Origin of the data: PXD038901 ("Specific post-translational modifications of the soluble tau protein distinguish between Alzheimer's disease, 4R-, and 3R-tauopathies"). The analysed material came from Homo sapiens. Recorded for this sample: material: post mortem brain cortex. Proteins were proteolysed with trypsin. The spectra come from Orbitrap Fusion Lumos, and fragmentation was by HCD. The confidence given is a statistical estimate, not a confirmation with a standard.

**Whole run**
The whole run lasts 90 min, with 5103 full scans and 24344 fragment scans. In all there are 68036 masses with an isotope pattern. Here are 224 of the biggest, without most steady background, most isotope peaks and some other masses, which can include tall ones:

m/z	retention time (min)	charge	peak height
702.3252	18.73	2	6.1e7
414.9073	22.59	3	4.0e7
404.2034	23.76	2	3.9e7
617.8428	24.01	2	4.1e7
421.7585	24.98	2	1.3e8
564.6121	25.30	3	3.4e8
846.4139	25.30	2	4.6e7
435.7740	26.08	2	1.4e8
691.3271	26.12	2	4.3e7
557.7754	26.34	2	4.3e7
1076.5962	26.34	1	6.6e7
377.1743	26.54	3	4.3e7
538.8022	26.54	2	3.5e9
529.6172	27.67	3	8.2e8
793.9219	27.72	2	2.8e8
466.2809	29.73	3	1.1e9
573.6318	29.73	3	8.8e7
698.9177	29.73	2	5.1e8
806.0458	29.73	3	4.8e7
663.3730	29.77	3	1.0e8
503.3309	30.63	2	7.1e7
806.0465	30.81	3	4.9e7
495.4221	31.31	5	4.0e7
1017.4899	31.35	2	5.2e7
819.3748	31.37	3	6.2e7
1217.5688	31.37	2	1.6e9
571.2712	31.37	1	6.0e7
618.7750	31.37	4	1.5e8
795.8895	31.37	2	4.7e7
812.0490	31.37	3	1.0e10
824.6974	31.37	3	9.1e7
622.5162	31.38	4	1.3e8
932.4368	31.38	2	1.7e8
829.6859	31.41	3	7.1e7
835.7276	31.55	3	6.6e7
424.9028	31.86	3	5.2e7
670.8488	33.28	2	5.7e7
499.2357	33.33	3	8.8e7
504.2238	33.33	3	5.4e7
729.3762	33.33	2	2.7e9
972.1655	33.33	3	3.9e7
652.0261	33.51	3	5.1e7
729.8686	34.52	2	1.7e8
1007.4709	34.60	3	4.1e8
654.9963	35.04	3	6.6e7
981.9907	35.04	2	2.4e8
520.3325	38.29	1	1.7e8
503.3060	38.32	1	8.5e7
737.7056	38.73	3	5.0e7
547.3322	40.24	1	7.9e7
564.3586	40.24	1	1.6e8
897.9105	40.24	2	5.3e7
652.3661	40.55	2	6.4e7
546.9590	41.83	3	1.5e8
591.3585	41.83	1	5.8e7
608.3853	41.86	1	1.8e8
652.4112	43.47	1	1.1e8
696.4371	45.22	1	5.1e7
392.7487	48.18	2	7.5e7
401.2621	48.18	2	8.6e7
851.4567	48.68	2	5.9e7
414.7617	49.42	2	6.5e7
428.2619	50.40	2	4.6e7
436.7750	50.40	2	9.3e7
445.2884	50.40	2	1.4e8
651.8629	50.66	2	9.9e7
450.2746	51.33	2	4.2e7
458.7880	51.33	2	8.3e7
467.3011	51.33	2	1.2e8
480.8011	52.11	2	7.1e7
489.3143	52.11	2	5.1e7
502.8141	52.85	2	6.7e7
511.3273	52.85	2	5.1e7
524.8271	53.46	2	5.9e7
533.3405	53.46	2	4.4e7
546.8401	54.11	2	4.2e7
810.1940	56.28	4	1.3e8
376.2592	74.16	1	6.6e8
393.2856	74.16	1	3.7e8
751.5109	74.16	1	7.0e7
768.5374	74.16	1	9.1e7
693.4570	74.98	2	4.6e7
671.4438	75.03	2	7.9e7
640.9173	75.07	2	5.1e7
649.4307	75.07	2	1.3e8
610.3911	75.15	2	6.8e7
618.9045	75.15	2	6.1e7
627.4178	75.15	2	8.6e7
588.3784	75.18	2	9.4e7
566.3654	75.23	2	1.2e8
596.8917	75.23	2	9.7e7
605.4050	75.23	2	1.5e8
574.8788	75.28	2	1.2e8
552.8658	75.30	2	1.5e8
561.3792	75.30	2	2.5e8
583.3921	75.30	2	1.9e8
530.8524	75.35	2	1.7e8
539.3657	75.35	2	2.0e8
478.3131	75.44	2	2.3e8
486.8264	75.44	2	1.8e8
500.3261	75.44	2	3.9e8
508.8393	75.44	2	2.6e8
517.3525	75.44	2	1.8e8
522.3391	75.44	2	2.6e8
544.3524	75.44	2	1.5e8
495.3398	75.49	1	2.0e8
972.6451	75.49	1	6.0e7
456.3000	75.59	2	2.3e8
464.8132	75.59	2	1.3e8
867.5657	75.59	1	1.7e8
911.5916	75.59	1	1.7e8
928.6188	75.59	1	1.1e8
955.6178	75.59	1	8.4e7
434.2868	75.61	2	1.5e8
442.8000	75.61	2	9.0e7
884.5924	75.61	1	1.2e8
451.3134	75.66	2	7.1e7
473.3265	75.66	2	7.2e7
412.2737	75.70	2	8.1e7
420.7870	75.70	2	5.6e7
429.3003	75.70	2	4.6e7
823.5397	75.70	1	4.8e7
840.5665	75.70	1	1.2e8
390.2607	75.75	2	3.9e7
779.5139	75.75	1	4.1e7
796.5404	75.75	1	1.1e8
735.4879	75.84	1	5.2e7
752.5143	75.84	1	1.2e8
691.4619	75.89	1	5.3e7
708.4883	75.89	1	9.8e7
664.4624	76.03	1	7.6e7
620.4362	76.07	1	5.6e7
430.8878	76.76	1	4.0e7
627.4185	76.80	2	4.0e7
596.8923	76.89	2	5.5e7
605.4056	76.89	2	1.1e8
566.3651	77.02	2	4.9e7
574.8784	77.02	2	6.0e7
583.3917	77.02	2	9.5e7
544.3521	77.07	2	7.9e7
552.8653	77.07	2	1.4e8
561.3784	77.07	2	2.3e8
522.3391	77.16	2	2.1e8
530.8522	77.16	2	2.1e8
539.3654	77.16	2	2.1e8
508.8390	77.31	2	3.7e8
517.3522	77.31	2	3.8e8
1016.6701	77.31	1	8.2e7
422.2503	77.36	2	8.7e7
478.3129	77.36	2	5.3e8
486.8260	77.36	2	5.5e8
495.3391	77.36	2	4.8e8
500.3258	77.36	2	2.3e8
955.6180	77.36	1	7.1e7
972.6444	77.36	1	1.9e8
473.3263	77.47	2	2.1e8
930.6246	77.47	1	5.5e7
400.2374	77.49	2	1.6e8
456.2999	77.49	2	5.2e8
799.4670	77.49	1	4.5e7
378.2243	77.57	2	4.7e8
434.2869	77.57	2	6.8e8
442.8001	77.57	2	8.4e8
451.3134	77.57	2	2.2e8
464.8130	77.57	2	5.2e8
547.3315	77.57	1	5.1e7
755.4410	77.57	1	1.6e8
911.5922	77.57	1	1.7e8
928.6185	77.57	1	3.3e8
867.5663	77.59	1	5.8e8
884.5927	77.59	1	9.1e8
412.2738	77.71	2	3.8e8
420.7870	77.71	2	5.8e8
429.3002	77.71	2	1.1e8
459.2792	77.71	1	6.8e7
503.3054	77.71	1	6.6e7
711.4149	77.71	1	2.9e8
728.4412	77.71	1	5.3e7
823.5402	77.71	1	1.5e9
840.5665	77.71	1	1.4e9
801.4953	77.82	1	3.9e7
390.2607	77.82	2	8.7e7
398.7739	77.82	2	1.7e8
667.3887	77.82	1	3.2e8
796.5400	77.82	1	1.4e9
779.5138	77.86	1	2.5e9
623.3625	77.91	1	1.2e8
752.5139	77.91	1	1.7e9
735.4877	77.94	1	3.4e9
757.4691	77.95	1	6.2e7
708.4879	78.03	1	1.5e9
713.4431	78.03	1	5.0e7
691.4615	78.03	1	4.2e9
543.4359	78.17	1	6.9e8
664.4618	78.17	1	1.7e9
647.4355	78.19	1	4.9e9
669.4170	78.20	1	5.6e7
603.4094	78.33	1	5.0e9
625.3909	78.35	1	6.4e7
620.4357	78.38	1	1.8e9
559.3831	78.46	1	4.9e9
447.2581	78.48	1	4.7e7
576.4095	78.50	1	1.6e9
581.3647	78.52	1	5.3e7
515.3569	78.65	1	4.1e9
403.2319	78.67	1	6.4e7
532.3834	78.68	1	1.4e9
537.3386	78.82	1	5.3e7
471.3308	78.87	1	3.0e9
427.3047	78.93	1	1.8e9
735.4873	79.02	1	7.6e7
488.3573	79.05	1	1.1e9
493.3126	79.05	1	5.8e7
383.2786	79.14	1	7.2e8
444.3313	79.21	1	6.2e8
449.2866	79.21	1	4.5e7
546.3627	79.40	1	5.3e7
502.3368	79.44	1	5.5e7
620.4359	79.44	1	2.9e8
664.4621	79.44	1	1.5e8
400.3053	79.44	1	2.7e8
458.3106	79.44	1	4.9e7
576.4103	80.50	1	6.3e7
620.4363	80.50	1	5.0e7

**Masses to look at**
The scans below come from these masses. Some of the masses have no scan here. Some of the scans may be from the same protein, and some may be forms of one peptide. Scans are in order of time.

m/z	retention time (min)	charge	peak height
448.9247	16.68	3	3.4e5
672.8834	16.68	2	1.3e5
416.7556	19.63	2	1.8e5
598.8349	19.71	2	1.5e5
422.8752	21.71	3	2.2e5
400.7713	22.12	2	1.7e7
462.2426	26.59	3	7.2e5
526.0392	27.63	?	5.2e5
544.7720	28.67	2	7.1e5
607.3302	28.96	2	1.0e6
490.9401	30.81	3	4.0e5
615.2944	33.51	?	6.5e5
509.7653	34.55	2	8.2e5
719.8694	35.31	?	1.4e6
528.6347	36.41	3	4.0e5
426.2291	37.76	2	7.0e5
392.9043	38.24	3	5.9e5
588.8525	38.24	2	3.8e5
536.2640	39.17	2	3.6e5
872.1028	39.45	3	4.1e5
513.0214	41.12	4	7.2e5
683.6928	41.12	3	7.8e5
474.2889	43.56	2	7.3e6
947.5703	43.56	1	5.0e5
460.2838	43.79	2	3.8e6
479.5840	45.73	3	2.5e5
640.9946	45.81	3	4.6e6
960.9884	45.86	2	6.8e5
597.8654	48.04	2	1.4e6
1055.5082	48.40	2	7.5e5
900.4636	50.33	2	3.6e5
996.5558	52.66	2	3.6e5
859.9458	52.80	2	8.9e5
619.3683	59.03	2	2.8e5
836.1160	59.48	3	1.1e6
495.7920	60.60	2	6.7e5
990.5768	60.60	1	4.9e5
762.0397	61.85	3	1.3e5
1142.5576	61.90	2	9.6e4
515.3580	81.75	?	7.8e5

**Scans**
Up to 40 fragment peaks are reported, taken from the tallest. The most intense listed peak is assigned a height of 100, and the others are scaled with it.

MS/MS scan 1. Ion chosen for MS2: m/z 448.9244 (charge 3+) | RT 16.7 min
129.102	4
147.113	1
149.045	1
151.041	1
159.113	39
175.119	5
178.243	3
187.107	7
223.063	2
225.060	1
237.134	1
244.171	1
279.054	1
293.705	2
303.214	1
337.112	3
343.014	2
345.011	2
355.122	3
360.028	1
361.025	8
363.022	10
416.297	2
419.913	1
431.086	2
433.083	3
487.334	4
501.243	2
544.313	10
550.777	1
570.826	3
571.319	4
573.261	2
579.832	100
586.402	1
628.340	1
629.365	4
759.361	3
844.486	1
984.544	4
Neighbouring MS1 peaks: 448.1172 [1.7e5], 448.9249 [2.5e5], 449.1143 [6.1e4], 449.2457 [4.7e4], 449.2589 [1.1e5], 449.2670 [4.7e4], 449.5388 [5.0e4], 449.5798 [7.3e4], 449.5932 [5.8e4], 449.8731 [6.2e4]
Peak assignments: [(175.119, "y1"), (303.214, "y2"), (416.297, "y3"), (487.334, "y4"), (244.171, "y4++"), (586.402, "y5"), (293.705, "y5++"), (844.486, "y7"), (544.313, "y9++"), (579.832, "y10++"), (629.365, "y11++"), (419.913, "y11+++"), (187.107, "b2"), (759.361, "b7"), (570.826, "y10-H2O++"), (571.319, "y10-NH3++"), (159.113, "a2")]
Best match: SVASREEVAIKR (0.99)

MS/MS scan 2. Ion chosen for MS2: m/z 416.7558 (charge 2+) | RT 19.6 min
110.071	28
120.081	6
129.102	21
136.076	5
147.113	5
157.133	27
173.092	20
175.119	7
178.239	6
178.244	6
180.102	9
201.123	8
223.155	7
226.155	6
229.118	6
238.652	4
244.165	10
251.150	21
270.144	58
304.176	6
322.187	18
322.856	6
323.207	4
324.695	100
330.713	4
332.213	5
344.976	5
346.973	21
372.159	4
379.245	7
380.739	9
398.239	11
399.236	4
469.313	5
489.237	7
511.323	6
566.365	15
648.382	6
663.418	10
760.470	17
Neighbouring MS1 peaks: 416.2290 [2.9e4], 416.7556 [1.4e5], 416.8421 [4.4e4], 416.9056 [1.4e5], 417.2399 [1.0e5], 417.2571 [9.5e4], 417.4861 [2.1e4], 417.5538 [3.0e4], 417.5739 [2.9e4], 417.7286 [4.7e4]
Peak assignments: [(175.119, "y1"), (120.081, "imm. F")]
Best match: KFATLPR (0.60)
Likely co-fragmented peptide: VEIM[+15.9949]PPPPKPK (3+), giving y1 147.113, b2 229.118, y2 244.165, y4 469.313, b4 489.237, y5 566.365, y6 663.418, y7 760.470

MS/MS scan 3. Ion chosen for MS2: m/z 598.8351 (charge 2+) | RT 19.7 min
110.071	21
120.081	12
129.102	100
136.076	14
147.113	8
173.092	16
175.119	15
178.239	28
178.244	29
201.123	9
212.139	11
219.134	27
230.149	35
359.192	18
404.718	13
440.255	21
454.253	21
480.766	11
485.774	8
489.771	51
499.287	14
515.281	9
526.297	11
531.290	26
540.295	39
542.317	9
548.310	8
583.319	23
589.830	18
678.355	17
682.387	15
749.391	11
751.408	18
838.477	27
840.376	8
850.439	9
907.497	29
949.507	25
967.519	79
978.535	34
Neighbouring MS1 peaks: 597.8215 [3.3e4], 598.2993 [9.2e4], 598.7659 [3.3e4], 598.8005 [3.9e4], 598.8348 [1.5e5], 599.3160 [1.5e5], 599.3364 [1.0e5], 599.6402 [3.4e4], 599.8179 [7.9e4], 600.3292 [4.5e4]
Peak assignments: [(219.134, "y2"), (583.319, "y6"), (682.387, "y7"), (838.477, "y9"), (967.519, "y10"), (548.310, "y11++"), (230.149, "b2"), (359.192, "b3"), (515.281, "b5"), (751.408, "b7"), (404.718, "b8++"), (907.497, "b9"), (454.253, "b9++"), (978.535, "b10"), (489.771, "b10++"), (540.295, "b11++"), (201.123, "y2-H2O"), (949.507, "y10-H2O"), (212.139, "b2-H2O"), (480.766, "b10-H2O++"), (531.290, "b11-H2O++"), (589.830, "parent-H2O++"), (173.092, "internal AT"), (110.071, "imm. H")]
Best match: TKEGVVHGVATV (0.99)

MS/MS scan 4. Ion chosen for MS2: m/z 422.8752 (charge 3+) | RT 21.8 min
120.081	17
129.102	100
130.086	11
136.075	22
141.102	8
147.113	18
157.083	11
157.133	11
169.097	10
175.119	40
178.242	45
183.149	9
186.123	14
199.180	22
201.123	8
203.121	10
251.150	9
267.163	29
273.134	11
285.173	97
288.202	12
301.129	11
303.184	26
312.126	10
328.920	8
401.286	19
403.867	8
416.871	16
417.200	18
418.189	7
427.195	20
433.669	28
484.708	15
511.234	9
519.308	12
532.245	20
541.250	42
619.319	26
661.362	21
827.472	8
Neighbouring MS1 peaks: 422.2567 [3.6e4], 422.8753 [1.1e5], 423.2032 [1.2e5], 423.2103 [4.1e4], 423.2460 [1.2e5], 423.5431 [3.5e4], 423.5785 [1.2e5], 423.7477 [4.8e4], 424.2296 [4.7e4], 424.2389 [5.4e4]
Peak assignments: [(175.119, "y1"), (288.202, "y2"), (401.286, "y3"), (484.708, "y8++"), (541.250, "y9++"), (403.867, "y10+++"), (186.123, "b2"), (312.126, "b6++"), (433.669, "b8++"), (532.245, "y9-H2O++"), (169.097, "b2-NH3"), (141.102, "b3-H2O++"), (416.871, "parent-H2O+++"), (417.200, "parent-NH3+++")]
Best match: GKLDGNQDLIR with a calcium ion in place of two protons (+37.947 Da) (unlocalised) (0.90)

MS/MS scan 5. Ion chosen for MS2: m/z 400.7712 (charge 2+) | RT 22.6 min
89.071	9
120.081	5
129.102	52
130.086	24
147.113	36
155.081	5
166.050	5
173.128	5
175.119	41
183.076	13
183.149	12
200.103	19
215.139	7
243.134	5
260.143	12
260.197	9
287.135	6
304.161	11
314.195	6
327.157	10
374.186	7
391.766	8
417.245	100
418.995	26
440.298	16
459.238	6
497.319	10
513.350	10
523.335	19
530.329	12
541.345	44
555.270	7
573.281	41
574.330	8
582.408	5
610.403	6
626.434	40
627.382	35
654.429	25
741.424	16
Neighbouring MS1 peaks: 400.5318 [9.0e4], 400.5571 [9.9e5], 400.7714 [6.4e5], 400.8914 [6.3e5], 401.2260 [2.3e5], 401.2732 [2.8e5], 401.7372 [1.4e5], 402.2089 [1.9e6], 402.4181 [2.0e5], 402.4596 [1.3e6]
Peak assignments: [(147.113, "y1"), (260.197, "y2"), (541.345, "b5"), (654.429, "b6"), (129.102, "y1-H2O"), (130.086, "y1-NH3"), (523.335, "b5-H2O"), (513.350, "a5"), (626.434, "a6"), (391.766, "parent-H2O++"), (440.298, "internal RALV")]
Best match: TRALVLK (0.15); else RGILTLK (0.15)
The evidence is split between these peptides.

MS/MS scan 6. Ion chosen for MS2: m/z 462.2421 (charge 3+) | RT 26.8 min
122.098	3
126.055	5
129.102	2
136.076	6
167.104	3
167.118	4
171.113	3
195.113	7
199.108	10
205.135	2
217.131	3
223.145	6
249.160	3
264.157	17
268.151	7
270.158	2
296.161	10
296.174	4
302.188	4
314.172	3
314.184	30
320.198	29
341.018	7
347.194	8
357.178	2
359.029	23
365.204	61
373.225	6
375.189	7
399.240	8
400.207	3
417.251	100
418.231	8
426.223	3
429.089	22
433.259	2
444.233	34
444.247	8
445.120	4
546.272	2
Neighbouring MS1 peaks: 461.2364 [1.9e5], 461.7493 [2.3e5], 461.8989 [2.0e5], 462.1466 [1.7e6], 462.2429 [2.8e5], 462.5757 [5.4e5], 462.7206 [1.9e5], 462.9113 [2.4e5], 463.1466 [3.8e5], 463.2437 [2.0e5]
Peak assignments: [(129.102, "y1-H2O"), (546.272, "y9-NH3++"), (249.160, "a2"), (136.076, "imm. Y")]
Best match: YLQDIENAYKK (0.55); else LSGGHAHHRAWR (0.10)
The evidence is split between these peptides.

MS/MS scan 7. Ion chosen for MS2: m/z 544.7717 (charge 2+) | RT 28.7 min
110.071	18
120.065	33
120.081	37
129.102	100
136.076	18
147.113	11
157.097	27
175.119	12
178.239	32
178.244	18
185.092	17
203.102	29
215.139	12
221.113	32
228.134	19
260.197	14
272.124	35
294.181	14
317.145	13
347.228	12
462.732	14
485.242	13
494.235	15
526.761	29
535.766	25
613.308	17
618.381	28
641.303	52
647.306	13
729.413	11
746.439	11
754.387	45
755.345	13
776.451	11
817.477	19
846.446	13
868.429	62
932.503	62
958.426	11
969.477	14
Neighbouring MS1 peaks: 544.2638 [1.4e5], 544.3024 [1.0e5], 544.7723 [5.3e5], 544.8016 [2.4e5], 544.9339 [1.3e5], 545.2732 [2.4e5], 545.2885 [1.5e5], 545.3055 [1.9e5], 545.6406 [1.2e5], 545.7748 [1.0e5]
Peak assignments: [(120.065, "y1"), (221.113, "y2"), (228.134, "b2"), (494.235, "b4"), (641.303, "b5"), (754.387, "b6"), (868.429, "b7"), (969.477, "b8"), (485.242, "b8++"), (203.102, "y2-H2O"), (317.145, "y3-H2O"), (958.426, "y8-NH3"), (613.308, "a5"), (535.766, "parent-H2O++"), (110.071, "imm. H"), (120.081, "imm. F")]
Best match: LNEHFLNTT (0.99)

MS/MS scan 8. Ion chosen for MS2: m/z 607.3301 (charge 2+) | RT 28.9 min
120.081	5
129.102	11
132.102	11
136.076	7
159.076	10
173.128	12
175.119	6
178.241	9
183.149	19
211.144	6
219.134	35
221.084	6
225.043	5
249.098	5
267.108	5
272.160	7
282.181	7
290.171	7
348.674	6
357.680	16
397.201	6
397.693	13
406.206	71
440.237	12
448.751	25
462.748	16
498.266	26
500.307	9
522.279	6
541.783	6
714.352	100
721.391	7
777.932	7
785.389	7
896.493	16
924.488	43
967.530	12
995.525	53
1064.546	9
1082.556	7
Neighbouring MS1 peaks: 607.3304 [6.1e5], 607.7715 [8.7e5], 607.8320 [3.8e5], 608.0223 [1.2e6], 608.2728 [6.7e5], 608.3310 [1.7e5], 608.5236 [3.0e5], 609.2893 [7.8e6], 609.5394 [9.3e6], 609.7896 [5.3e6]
Peak assignments: [(132.102, "y1"), (219.134, "y2"), (290.171, "y3"), (500.307, "y5"), (714.352, "b7"), (357.680, "b7++"), (406.206, "b8++"), (924.488, "b9"), (462.748, "b9++"), (995.525, "b10"), (498.266, "b10++"), (1082.556, "b11"), (541.783, "b11++"), (272.160, "y3-H2O"), (348.674, "b7-H2O++"), (397.201, "b8-H2O++"), (397.693, "b8-NH3++"), (1064.546, "b11-H2O"), (896.493, "a9"), (967.530, "a10"), (159.076, "internal AS"), (183.149, "internal PI-CO"), (211.144, "internal PI"), (282.181, "internal PIA")]
Best match: GRPTSTNPIASI (0.90)

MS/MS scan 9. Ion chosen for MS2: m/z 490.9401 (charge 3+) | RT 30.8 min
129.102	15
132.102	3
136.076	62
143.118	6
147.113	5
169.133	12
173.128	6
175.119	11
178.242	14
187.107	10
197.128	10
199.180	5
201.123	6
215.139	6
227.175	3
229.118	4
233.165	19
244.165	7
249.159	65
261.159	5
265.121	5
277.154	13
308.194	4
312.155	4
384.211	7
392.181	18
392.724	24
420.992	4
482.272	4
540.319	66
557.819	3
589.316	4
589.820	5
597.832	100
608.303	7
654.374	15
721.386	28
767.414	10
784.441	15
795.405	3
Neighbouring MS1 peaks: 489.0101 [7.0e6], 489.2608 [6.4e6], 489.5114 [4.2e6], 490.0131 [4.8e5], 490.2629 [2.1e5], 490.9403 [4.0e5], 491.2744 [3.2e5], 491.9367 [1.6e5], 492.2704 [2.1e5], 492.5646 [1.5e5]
Peak assignments: [(175.119, "y1"), (784.441, "y6"), (392.724, "y6++"), (540.319, "y9++"), (597.832, "y10++"), (654.374, "y11++"), (277.154, "b2"), (392.181, "b3"), (767.414, "y6-NH3"), (384.211, "y6-NH3++"), (482.272, "y8-NH3++"), (589.316, "y10-NH3++"), (249.159, "a2"), (169.133, "internal VP-CO"), (197.128, "internal VP"), (201.123, "internal ID-CO"), (229.118, "internal ID"), (312.155, "internal DVP"), (136.076, "imm. Y"), (589.820, "y10-NH3++ isotope")]
Best match: YIDVPVPEVQRR (0.90)

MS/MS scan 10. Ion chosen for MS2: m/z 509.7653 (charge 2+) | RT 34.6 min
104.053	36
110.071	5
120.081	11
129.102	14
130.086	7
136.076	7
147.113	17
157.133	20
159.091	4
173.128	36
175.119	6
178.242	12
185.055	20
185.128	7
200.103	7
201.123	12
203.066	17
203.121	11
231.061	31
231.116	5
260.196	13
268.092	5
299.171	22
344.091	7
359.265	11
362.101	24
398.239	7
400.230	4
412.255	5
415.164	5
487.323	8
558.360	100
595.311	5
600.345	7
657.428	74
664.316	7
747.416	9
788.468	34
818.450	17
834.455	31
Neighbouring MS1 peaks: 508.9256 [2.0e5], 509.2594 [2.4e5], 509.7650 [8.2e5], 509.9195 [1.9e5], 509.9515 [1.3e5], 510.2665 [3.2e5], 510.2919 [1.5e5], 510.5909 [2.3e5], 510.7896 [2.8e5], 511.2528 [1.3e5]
Peak assignments: [(147.113, "y1"), (260.196, "y2"), (359.265, "y3"), (487.323, "y4"), (558.360, "y5"), (657.428, "y6"), (788.468, "y7"), (231.061, "b2"), (362.101, "b3"), (129.102, "y1-H2O"), (130.086, "y1-NH3"), (344.091, "b3-H2O"), (203.066, "a2"), (200.103, "internal AQ"), (203.121, "internal MV-CO"), (231.116, "internal MV"), (299.171, "internal VAQ"), (398.239, "internal VAQV"), (412.255, "internal AQVL"), (104.053, "imm. M")]
Best match: DDMVAQVLK (0.99)

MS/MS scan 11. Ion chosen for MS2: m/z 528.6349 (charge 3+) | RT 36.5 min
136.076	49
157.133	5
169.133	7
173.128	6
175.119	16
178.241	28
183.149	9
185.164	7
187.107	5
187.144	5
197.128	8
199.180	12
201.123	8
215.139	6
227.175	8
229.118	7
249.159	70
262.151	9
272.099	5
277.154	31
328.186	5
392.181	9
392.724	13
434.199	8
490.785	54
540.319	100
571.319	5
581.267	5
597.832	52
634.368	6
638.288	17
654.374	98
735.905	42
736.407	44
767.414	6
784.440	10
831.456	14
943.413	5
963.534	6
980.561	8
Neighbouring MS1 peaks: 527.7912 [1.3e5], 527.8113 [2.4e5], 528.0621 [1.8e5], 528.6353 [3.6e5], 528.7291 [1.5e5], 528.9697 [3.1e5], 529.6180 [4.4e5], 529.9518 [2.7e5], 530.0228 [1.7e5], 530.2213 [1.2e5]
Compared with scan 9, the neutral mass is about 113.08 Da heavier. Shared peaks include scan 9's y1, y6, y6++, y9++, y10++ and y11++.
Peak assignments: [(175.119, "y1"), (784.440, "y6"), (392.724, "y6++"), (980.561, "y8"), (490.785, "y8++"), (540.319, "y9++"), (597.832, "y10++"), (654.374, "y11++"), (735.905, "y12++"), (277.154, "b2"), (767.414, "y6-NH3"), (963.534, "y8-NH3"), (249.159, "a2"), (169.133, "internal VP-CO"), (197.128, "internal VP"), (201.123, "internal ID-CO"), (229.118, "internal ID"), (328.186, "internal IDV"), (392.181, "internal YID"), (136.076, "imm. Y"), (736.407, "y12++ isotope")]
Best match: IYIDVPVPEVQRR (0.99)

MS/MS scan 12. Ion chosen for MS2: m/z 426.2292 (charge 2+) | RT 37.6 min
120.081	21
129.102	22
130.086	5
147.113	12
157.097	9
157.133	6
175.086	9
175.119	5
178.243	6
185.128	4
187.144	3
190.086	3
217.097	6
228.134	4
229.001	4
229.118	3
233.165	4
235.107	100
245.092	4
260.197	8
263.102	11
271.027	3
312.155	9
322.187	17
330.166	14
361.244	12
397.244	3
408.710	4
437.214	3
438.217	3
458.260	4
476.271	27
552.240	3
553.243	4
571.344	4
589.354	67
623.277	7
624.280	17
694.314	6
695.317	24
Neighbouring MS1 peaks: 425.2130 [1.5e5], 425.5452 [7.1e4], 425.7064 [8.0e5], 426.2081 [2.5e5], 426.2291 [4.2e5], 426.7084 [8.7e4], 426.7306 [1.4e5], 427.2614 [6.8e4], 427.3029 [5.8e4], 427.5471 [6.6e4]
Peak assignments: [(147.113, "y1"), (260.197, "y2"), (361.244, "y3"), (476.271, "y4"), (589.354, "y5"), (263.102, "b2"), (129.102, "y1-H2O"), (130.086, "y1-NH3"), (458.260, "y4-H2O"), (571.344, "y5-H2O"), (245.092, "b2-H2O"), (235.107, "a2"), (229.118, "internal LD"), (312.155, "internal LDT-H2O"), (330.166, "internal LDT"), (120.081, "imm. F")]
Best match: DFLDTIK (0.99)

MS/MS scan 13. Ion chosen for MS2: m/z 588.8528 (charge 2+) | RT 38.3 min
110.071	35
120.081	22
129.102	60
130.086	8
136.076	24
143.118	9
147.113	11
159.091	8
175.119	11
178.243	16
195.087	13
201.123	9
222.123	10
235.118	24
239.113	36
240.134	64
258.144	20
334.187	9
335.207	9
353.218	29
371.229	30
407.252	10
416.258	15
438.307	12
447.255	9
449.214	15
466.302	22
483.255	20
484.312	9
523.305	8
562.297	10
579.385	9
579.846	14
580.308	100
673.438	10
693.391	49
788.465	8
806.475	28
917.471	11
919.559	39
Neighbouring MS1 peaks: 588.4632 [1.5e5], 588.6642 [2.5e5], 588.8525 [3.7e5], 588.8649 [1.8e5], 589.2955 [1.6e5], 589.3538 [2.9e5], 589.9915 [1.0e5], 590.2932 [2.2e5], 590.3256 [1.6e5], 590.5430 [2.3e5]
Peak assignments: [(483.255, "y4"), (580.308, "y5"), (693.391, "y6"), (806.475, "y7"), (919.559, "y8"), (258.144, "b2"), (371.229, "b3"), (484.312, "b4"), (416.258, "b7++"), (523.305, "b9++"), (562.297, "y5-H2O"), (788.465, "y7-H2O"), (240.134, "b2-H2O"), (353.218, "b3-H2O"), (466.302, "b4-H2O"), (579.385, "b5-H2O"), (407.252, "b7-H2O++"), (579.846, "parent-H2O++"), (235.118, "internal PH"), (334.187, "internal PHV"), (449.214, "internal PHVD"), (110.071, "imm. H")]
Best match: EKLILPHVDI (0.99)

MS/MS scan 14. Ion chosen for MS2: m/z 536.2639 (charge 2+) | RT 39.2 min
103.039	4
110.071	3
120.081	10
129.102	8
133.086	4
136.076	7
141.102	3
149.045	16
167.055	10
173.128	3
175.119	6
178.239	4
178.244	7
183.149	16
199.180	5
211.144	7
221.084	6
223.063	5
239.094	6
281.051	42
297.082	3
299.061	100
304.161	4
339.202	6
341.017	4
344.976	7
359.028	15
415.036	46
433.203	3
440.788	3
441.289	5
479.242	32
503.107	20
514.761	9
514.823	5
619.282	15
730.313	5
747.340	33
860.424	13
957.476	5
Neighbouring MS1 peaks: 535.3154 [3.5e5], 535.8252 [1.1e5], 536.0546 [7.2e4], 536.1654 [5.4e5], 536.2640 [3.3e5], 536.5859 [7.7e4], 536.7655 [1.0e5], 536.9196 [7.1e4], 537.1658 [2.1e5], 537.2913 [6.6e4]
Peak assignments: [(175.119, "y1"), (304.161, "y2"), (433.203, "y3"), (619.282, "y4"), (747.340, "y5"), (860.424, "y6"), (957.476, "y7"), (479.242, "y7++"), (730.313, "y5-NH3"), (339.202, "internal PIQ")]
Best match: [+43.0058]-APIQWEER (0.90)

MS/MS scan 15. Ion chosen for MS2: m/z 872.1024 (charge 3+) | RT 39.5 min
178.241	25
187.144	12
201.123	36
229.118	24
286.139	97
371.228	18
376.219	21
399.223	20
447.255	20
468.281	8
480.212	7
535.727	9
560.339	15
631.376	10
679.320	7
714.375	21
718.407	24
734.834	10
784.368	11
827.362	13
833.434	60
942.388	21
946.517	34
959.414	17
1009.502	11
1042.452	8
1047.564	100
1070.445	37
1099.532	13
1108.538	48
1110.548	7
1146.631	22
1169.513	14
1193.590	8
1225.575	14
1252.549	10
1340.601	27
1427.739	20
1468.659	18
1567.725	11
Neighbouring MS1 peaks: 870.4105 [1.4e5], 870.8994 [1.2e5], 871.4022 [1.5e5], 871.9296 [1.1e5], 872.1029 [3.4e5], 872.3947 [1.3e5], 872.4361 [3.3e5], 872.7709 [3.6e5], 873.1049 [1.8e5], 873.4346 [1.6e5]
Peak assignments: [(376.219, "y3"), (447.255, "y4"), (560.339, "y5"), (631.376, "y6"), (718.407, "y7"), (833.434, "y8"), (946.517, "y9"), (1047.564, "y10"), (1146.631, "y11"), (1108.538, "y20++"), (1193.590, "y22++"), (229.118, "b2"), (286.139, "b3"), (399.223, "b4"), (1009.502, "b9"), (1110.548, "b10"), (1225.575, "b11"), (1340.601, "b12"), (1468.659, "b13"), (734.834, "b13++"), (1567.725, "b14"), (784.368, "b14++"), (1099.532, "y20-H2O++"), (201.123, "a2"), (371.228, "a4")]
Best match: DLGLPNRDQTDDQVTIDSALATQK (0.99)

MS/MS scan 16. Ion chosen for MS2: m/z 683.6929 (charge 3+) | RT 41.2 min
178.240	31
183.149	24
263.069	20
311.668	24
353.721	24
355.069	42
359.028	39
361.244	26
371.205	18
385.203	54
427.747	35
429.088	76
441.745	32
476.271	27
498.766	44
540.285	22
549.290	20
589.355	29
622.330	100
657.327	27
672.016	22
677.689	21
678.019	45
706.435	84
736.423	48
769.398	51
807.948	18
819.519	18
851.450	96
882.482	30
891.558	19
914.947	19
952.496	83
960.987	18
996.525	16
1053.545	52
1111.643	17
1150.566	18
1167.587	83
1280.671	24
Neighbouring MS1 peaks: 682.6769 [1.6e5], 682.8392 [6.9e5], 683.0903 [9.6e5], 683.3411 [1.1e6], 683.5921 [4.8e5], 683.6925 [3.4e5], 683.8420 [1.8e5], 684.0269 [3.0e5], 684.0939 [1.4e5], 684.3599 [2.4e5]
Compared with scan 12, this peptide measures about 1197.61 Da heavier. Recurring here: that scan's y3, y4 and y5.
Peak assignments: [(361.244, "y3"), (476.271, "y4"), (589.355, "y5"), (736.423, "y6"), (851.450, "y7"), (952.496, "y8"), (1053.545, "y9"), (1167.587, "y10"), (1280.671, "y11"), (960.987, "y16++"), (622.330, "b5"), (311.668, "b5++"), (769.398, "b6"), (385.203, "b6++"), (882.482, "b7"), (441.745, "b7++"), (996.525, "b8"), (498.766, "b8++"), (549.290, "b9++"), (657.327, "b11++"), (1150.566, "y10-NH3"), (540.285, "b9-H2O++"), (677.689, "parent-H2O+++"), (678.019, "parent-NH3+++")]
Best match: KLNEHFLNTTDFLDTIK (0.99)

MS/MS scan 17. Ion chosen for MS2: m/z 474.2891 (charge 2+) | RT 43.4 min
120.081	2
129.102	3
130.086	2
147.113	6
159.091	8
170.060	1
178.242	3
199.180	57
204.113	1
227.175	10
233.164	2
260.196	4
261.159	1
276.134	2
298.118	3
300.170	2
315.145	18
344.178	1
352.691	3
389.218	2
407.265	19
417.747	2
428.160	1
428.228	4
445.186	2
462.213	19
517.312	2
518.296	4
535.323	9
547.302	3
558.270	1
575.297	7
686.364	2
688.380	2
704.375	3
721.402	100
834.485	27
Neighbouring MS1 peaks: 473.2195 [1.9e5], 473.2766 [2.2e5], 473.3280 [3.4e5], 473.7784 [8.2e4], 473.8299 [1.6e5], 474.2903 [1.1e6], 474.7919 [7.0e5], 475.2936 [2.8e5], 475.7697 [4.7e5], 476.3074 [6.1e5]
Peak assignments: [(147.113, "y1"), (260.196, "y2"), (407.265, "y3"), (535.323, "y4"), (721.402, "y5"), (834.485, "y6"), (417.747, "y6++"), (227.175, "b2"), (688.380, "b5"), (129.102, "y1-H2O"), (130.086, "y1-NH3"), (517.312, "y4-H2O"), (518.296, "y4-NH3"), (704.375, "y5-NH3"), (352.691, "y5-NH3++"), (199.180, "a2"), (233.164, "internal FI-CO"), (261.159, "internal FI"), (276.134, "internal QF"), (300.170, "internal IW"), (315.145, "internal WQ"), (389.218, "internal QFI"), (428.228, "internal IWQ"), (462.213, "internal WQF"), (575.297, "internal IWQF"), (120.081, "imm. F"), (159.091, "imm. W")]
Best match: IIWQFIK (0.99)

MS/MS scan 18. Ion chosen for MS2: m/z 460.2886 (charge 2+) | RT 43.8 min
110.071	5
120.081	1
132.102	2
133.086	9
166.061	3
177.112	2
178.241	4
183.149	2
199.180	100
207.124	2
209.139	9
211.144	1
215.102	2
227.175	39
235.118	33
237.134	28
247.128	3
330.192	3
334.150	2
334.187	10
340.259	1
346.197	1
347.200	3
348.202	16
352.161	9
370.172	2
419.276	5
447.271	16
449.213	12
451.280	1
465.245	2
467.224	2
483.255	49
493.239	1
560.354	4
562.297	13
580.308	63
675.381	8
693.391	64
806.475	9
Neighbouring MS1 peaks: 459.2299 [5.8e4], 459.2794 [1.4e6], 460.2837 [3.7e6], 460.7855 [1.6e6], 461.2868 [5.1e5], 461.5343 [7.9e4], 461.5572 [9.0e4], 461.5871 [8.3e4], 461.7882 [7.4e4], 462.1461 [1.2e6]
Relative to scan 13, the neutral mass is about 257.13 Da lighter. Shared peaks include scan 13's y4, y5, y6 and y7.
Peak assignments: [(132.102, "y1"), (247.128, "y2"), (346.197, "y3"), (483.255, "y4"), (580.308, "y5"), (693.391, "y6"), (347.200, "y6++"), (806.475, "y7"), (227.175, "b2"), (340.259, "b3"), (465.245, "y4-H2O"), (562.297, "y5-H2O"), (675.381, "y6-H2O"), (199.180, "a2"), (451.280, "parent-H2O++"), (183.149, "internal LP-CO"), (207.124, "internal PH-CO"), (209.139, "internal HV-CO"), (211.144, "internal LP"), (215.102, "internal VD"), (235.118, "internal PH"), (237.134, "internal HV"), (334.187, "internal PHV"), (348.202, "internal LPH"), (352.161, "internal HVD"), (447.271, "internal LPHV"), (449.213, "internal PHVD"), (110.071, "imm. H")]
Best match: LILPHVDI (0.90)

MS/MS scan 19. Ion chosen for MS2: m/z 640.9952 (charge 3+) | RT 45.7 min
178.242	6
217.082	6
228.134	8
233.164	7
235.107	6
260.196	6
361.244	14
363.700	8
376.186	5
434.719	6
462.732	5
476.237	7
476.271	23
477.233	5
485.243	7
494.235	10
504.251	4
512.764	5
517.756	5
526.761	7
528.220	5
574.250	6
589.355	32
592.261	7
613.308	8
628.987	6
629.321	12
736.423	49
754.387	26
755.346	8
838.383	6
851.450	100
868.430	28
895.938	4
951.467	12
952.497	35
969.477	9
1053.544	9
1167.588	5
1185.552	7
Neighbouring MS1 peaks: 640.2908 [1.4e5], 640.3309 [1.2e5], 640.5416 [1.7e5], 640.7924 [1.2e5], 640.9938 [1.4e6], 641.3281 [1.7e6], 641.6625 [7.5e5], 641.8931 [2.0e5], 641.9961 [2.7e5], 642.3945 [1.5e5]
Against scan 16, the neutral mass is about 128.09 Da lighter. Shared peaks include scan 16's y3, y4, y5, y6, y7, y8, y9 and y10. Moved by the same mass, divided by the ion's charge: that scan's b5 to 494.235 (b4 here), b7 to 754.387 (b6 here), b8 to 868.430 (b7 here), b8++ to 434.719 (b7++ here), b9++ to 485.243 (b8++ here).
Peak assignments: [(260.196, "y2"), (361.244, "y3"), (476.271, "y4"), (589.355, "y5"), (736.423, "y6"), (851.450, "y7"), (952.497, "y8"), (1053.544, "y9"), (1167.588, "y10"), (228.134, "b2"), (494.235, "b4"), (754.387, "b6"), (868.430, "b7"), (434.719, "b7++"), (969.477, "b8"), (485.243, "b8++"), (1185.552, "b10"), (895.938, "y15-NH3++"), (951.467, "b8-H2O"), (476.237, "b8-H2O++"), (526.761, "b9-H2O++"), (217.082, "internal TD"), (376.186, "internal DFL"), (477.233, "internal TDFL"), (528.220, "internal NEHF")]
Best match: LNEHFLNTTDFLDTIK (0.99)

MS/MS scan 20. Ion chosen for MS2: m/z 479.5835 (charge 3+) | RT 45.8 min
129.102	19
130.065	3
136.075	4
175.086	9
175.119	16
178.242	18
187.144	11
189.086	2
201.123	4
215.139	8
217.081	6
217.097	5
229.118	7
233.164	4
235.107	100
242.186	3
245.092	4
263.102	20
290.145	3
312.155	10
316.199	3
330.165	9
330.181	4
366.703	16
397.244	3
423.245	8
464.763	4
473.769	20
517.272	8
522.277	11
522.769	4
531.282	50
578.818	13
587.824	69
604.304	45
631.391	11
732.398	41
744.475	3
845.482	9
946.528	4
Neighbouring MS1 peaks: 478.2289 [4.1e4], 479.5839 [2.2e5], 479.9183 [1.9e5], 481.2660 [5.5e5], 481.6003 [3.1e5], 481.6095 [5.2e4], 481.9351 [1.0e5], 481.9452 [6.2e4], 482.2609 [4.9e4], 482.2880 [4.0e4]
Against scan 12, the neutral mass is about 585.28 Da heavier. Shared peaks include scan 12's b2. Moved by the same mass: scan 12's y1 to 732.398 (y6 here), y2 to 845.482 (y7 here), y3 to 946.528 (y8 here).
Peak assignments: [(175.119, "y1"), (290.145, "y2"), (517.272, "y4"), (604.304, "y5"), (732.398, "y6"), (366.703, "y6++"), (845.482, "y7"), (423.245, "y7++"), (946.528, "y8"), (473.769, "y8++"), (531.282, "y9++"), (587.824, "y10++"), (263.102, "b2"), (464.763, "y8-H2O++"), (522.277, "y9-H2O++"), (522.769, "y9-NH3++"), (578.818, "y10-H2O++"), (245.092, "b2-H2O"), (235.107, "a2"), (187.144, "internal TI-CO"), (189.086, "internal DT-CO"), (201.123, "internal LD-CO"), (215.139, "internal TI"), (217.081, "internal DT"), (229.118, "internal LD"), (242.186, "internal IK"), (312.155, "internal LDT-H2O"), (330.165, "internal LDT")]
Best match: DFLDTIKSNLDR (0.99)

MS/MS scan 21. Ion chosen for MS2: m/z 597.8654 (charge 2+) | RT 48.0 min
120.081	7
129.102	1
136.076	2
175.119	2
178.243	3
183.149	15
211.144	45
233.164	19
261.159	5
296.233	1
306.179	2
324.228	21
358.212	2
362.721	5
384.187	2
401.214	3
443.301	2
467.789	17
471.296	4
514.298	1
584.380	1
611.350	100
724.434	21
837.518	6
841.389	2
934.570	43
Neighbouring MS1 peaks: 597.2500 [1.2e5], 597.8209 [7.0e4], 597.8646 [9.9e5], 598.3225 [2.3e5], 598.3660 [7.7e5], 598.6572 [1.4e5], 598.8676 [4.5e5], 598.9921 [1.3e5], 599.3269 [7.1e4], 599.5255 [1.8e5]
Peak assignments: [(175.119, "y1"), (401.214, "y3"), (514.298, "y4"), (611.350, "y5"), (306.179, "y5++"), (724.434, "y6"), (362.721, "y6++"), (837.518, "y7"), (934.570, "y8"), (467.789, "y8++"), (261.159, "b2"), (358.212, "b3"), (471.296, "b4"), (584.380, "b5"), (384.187, "y3-NH3"), (233.164, "a2"), (443.301, "a4"), (183.149, "internal IP-CO"), (211.144, "internal IP"), (324.228, "internal IPL"), (120.081, "imm. F")]
Best match: FIPLIPIPER (0.99)

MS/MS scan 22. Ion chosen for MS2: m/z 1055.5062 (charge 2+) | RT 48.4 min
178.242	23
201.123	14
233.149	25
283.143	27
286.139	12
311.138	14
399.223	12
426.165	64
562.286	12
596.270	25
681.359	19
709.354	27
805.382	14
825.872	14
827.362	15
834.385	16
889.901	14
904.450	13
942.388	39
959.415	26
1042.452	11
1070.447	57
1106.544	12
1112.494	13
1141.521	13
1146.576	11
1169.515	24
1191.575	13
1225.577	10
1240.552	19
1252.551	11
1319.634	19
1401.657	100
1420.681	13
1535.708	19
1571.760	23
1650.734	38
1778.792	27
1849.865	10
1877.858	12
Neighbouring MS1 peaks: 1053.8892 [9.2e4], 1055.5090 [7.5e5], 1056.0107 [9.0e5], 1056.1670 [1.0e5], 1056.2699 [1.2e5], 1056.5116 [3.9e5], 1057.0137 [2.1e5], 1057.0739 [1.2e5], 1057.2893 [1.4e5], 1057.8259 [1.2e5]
Peak assignments: [(233.149, "y2"), (1401.657, "y12"), (1571.760, "y14"), (311.138, "b2"), (426.165, "b3"), (596.270, "b5"), (709.354, "b6"), (1191.575, "b10"), (1319.634, "b11"), (1420.681, "b12"), (1535.708, "b13"), (1650.734, "b14"), (825.872, "b14++"), (1778.792, "b15"), (889.901, "b15++"), (1877.858, "b16"), (283.143, "a2"), (681.359, "a6"), (1849.865, "a16"), (201.123, "internal VT"), (286.139, "internal DLG"), (399.223, "internal DLGL")]
Best match: YFDLGLPNRDQTDDQVTI (0.99)

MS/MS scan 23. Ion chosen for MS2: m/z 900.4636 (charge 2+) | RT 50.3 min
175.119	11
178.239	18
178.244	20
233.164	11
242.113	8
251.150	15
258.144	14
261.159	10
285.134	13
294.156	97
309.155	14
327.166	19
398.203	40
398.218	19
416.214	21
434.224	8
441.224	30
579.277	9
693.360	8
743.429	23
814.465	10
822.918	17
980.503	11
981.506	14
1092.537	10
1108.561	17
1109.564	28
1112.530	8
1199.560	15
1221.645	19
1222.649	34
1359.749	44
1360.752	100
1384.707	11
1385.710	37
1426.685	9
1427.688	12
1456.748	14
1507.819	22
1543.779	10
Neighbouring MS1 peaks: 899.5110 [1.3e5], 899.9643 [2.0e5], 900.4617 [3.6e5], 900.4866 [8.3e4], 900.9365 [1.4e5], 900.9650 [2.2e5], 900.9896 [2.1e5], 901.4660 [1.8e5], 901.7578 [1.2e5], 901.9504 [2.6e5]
Peak assignments: [(980.503, "y8"), (1108.561, "y9"), (1221.645, "y10"), (1384.707, "y11"), (258.144, "b2"), (416.214, "b4"), (579.277, "b5"), (327.166, "b3-H2O"), (398.203, "b4-H2O")]
Best match: [+43.0058]-ITSAYLQDIENAYKK (0.35)

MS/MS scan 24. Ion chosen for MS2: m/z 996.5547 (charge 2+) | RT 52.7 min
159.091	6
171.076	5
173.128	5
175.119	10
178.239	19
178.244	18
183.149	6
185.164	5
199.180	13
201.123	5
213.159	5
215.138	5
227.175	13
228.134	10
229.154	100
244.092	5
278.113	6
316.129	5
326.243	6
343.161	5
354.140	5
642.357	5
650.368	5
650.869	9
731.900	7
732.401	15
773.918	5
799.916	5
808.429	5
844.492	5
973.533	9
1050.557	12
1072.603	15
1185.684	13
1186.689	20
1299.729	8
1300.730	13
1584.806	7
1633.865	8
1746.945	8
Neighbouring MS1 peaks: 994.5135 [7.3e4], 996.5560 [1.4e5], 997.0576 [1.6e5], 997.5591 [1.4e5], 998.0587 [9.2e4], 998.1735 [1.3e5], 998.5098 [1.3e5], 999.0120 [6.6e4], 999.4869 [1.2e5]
Peak assignments: [(229.154, "y2"), (227.175, "b2"), (326.243, "b3"), (844.492, "b7"), (973.533, "b8"), (1072.603, "b9"), (1185.684, "b10"), (1299.729, "b11"), (650.368, "b11++"), (731.900, "b12++"), (199.180, "a2"), (173.128, "internal SI-CO"), (185.164, "internal LV-CO"), (201.123, "internal SI"), (213.159, "internal LV"), (228.134, "internal VQ"), (244.092, "internal QD"), (278.113, "internal NY"), (343.161, "internal VQD"), (1300.730, "b11 isotope")]
Best match: LLVQDKFEVLNYTSIPI (0.99)

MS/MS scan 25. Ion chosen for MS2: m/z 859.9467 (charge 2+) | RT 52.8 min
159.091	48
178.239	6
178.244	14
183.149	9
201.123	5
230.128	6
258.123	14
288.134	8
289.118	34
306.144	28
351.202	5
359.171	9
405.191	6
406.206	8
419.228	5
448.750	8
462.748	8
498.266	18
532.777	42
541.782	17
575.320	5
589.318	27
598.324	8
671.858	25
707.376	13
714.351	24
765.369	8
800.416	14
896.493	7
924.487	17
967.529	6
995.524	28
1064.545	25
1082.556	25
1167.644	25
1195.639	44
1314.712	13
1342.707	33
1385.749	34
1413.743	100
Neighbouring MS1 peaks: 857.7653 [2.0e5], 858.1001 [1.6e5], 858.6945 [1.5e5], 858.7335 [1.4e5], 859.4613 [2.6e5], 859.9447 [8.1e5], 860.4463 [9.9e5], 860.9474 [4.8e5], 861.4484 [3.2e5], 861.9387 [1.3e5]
Relative to scan 8, this peptide measures about 505.23 Da heavier. Shared peaks include that scan's b7, b8++, b9, b9++, b10, b10++, b11 and b11++.
Peak assignments: [(306.144, "y2"), (714.351, "b7"), (406.206, "b8++"), (924.487, "b9"), (462.748, "b9++"), (995.524, "b10"), (498.266, "b10++"), (1082.556, "b11"), (541.782, "b11++"), (1195.639, "b12"), (598.324, "b12++"), (1342.707, "b13"), (671.858, "b13++"), (1413.743, "b14"), (707.376, "b14++"), (800.416, "b15++"), (288.134, "y2-H2O"), (359.171, "y3-H2O"), (1064.545, "b11-H2O"), (532.777, "b11-H2O++"), (589.318, "b12-H2O++"), (896.493, "a9"), (967.529, "a10"), (1167.644, "a12"), (1314.712, "a13"), (1385.749, "a14"), (201.123, "internal SI"), (230.128, "internal AW-CO"), (258.123, "internal AW"), (405.191, "internal FAW"), (419.228, "internal ASIF"), (159.091, "imm. W")]
Best match: GRPTSTNPIASIFAWT (0.99)

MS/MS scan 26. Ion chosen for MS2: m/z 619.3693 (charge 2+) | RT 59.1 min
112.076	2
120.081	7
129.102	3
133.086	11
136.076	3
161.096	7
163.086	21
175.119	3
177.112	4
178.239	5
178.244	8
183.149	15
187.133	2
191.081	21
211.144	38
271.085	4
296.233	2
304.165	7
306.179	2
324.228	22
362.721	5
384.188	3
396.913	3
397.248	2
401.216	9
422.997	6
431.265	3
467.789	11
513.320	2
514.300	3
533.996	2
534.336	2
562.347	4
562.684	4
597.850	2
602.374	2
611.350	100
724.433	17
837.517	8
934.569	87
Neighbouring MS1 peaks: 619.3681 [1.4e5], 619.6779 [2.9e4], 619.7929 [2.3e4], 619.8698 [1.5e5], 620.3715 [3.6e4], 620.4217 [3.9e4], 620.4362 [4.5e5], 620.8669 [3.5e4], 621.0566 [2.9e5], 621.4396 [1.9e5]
Against scan 21, this peptide measures about 43.01 Da heavier. Recurring here: that scan's y1, y5, y5++, y6++ and y8++. Moved by the same mass: scan 21's b2 to 304.165, b3 to 401.216, b4 to 514.300.
Peak assignments: [(175.119, "y1"), (611.350, "y5"), (306.179, "y5++"), (362.721, "y6++"), (467.789, "y8++"), (191.081, "b1"), (304.165, "b2"), (401.216, "b3"), (514.300, "b4"), (724.433, "b6"), (837.517, "b7"), (934.569, "b8"), (384.188, "y3-NH3"), (163.086, "a1"), (183.149, "internal IP-CO"), (211.144, "internal IP"), (324.228, "internal IPL"), (120.081, "imm. F")]
Best match: [+43.0058]-FIPLIPIPER (0.90)

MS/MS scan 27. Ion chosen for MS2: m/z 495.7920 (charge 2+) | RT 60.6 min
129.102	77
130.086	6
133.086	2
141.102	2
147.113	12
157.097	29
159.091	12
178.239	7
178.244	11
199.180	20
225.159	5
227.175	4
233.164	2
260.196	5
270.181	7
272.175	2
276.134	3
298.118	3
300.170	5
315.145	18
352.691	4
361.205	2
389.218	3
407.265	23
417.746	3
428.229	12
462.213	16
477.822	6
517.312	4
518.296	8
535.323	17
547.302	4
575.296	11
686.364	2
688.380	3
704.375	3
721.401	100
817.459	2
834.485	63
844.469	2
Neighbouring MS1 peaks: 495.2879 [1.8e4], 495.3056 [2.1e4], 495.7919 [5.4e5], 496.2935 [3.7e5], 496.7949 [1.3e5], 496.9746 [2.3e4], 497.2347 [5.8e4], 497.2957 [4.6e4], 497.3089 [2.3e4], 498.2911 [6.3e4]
Compared with scan 17, the neutral mass is about 43.01 Da heavier. The peaks in common include that scan's y1, y2, y3, y4, y5, y6 and y6++. Moved by the same mass: that scan's b2 to 270.181.
Peak assignments: [(147.113, "y1"), (260.196, "y2"), (407.265, "y3"), (535.323, "y4"), (721.401, "y5"), (361.205, "y5++"), (834.485, "y6"), (417.746, "y6++"), (157.097, "b1"), (270.181, "b2"), (844.469, "b6"), (130.086, "y1-NH3"), (517.312, "y4-H2O"), (518.296, "y4-NH3"), (704.375, "y5-NH3"), (352.691, "y5-NH3++"), (817.459, "y6-NH3"), (129.102, "a1"), (272.175, "internal IW-CO"), (276.134, "internal QF"), (300.170, "internal IW"), (315.145, "internal WQ"), (389.218, "internal QFI"), (428.229, "internal IWQ"), (462.213, "internal WQF"), (575.296, "internal IWQF"), (159.091, "imm. W")]
Best match: [+43.0058]-IIWQFIK (0.85)

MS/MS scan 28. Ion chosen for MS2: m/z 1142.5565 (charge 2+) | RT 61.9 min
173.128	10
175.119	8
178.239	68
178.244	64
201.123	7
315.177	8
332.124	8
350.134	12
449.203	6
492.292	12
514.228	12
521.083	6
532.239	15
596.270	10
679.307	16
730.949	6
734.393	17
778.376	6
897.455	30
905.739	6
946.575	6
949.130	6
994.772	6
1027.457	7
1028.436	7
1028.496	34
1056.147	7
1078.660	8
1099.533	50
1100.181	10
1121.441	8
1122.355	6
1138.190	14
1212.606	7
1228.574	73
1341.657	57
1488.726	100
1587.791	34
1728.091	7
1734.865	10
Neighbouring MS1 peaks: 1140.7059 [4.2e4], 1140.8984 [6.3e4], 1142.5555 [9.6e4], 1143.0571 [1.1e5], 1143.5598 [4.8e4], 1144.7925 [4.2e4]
Peak assignments: [(175.119, "y1"), (492.292, "y4"), (734.393, "y6"), (897.455, "y7"), (1028.496, "y8"), (1099.533, "y9"), (1228.574, "y10"), (1341.657, "y11"), (1488.726, "y12"), (1587.791, "y13"), (1734.865, "y14"), (201.123, "b2"), (532.239, "b5-H2O"), (679.307, "b6-H2O"), (778.376, "b7-H2O"), (173.128, "a2"), (332.124, "internal FSD-H2O"), (350.134, "internal FSD"), (449.203, "internal SDFV")]
Best match: SIFSDFVFLEAMYNQGFIR (0.99)

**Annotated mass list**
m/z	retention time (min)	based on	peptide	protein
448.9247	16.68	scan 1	SVASREEVAIKR	HARS2
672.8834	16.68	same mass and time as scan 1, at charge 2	SVASREEVAIKR	HARS2
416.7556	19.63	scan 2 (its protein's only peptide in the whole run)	KFATLPR (uncertain)	RAB11FIP2 (or a close relative), if the peptide is right (rests on one peptide)
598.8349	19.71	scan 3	TKEGVVHGVATV	SNCA
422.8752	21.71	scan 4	GKLDGNQDLIR with a calcium ion in place of two protons (+37.947 Da); the site is not settled	IDH2
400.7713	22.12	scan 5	TRALVLK (only a guess)	-
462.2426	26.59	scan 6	YLQDIENAYKK (uncertain)	NDUFA10, if the peptide is right
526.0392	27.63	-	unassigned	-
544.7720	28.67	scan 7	LNEHFLNTT	IDH2
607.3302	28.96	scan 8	GRPTSTNPIASI	IDH2
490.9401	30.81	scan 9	YIDVPVPEVQRR	NDUFA10
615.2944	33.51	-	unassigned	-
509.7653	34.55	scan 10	DDMVAQVLK	IDH2
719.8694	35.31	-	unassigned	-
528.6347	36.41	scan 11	IYIDVPVPEVQRR	NDUFA10
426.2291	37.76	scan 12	DFLDTIK	IDH2
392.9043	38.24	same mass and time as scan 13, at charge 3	EKLILPHVDI	IDH2
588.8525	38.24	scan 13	EKLILPHVDI	IDH2
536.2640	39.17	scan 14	[+43.0058]-APIQWEER	IDH3A
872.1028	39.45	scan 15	DLGLPNRDQTDDQVTIDSALATQK	IDH2
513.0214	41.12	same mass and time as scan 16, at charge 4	KLNEHFLNTTDFLDTIK	IDH2
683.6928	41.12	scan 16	KLNEHFLNTTDFLDTIK	IDH2
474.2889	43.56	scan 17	IIWQFIK	IDH2
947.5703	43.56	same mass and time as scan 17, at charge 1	IIWQFIK	IDH2
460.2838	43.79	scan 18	LILPHVDI	IDH2
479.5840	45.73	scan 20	DFLDTIKSNLDR	IDH2
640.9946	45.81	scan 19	LNEHFLNTTDFLDTIK	IDH2
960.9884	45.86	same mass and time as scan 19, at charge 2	LNEHFLNTTDFLDTIK	IDH2
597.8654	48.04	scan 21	FIPLIPIPER	CNTN1
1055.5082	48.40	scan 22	YFDLGLPNRDQTDDQVTI	IDH2
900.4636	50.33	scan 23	[+43.0058]-ITSAYLQDIENAYKK (only a guess)	NDUFA10, if the peptide is right
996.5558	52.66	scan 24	LLVQDKFEVLNYTSIPI	NDUFA10
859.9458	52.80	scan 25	GRPTSTNPIASIFAWT	IDH2
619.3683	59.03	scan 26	[+43.0058]-FIPLIPIPER	CNTN1
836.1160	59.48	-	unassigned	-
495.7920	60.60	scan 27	[+43.0058]-IIWQFIK	IDH2
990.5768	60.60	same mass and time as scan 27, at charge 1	[+43.0058]-IIWQFIK	IDH2
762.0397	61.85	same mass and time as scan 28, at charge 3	SIFSDFVFLEAMYNQGFIR	NDUFA10
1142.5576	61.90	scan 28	SIFSDFVFLEAMYNQGFIR	NDUFA10
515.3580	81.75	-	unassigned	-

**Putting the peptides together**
- Scans 4, 7, 8, 10, 12, 13, 15, 16, 17, 18, 19, 20, 22, 25 and 27: 14 peptides of Isocitrate dehydrogenase [NADP], mitochondrial (IDH2, P48735). These scans cover residues 61-77, 81-106, 291-299, 361-376, 383-393 and 426-447 of its 452 residues.
- Scans 9, 11, 24 and 28: 4 peptides of NADH dehydrogenase [ubiquinone] 1 alpha subcomplex subunit 10, mitochondrial (NDUFA10, O95299). These scans cover residues 162-180, 205-217 and 296-312 of its 355 residues. Scans 6 and 23 may belong here too.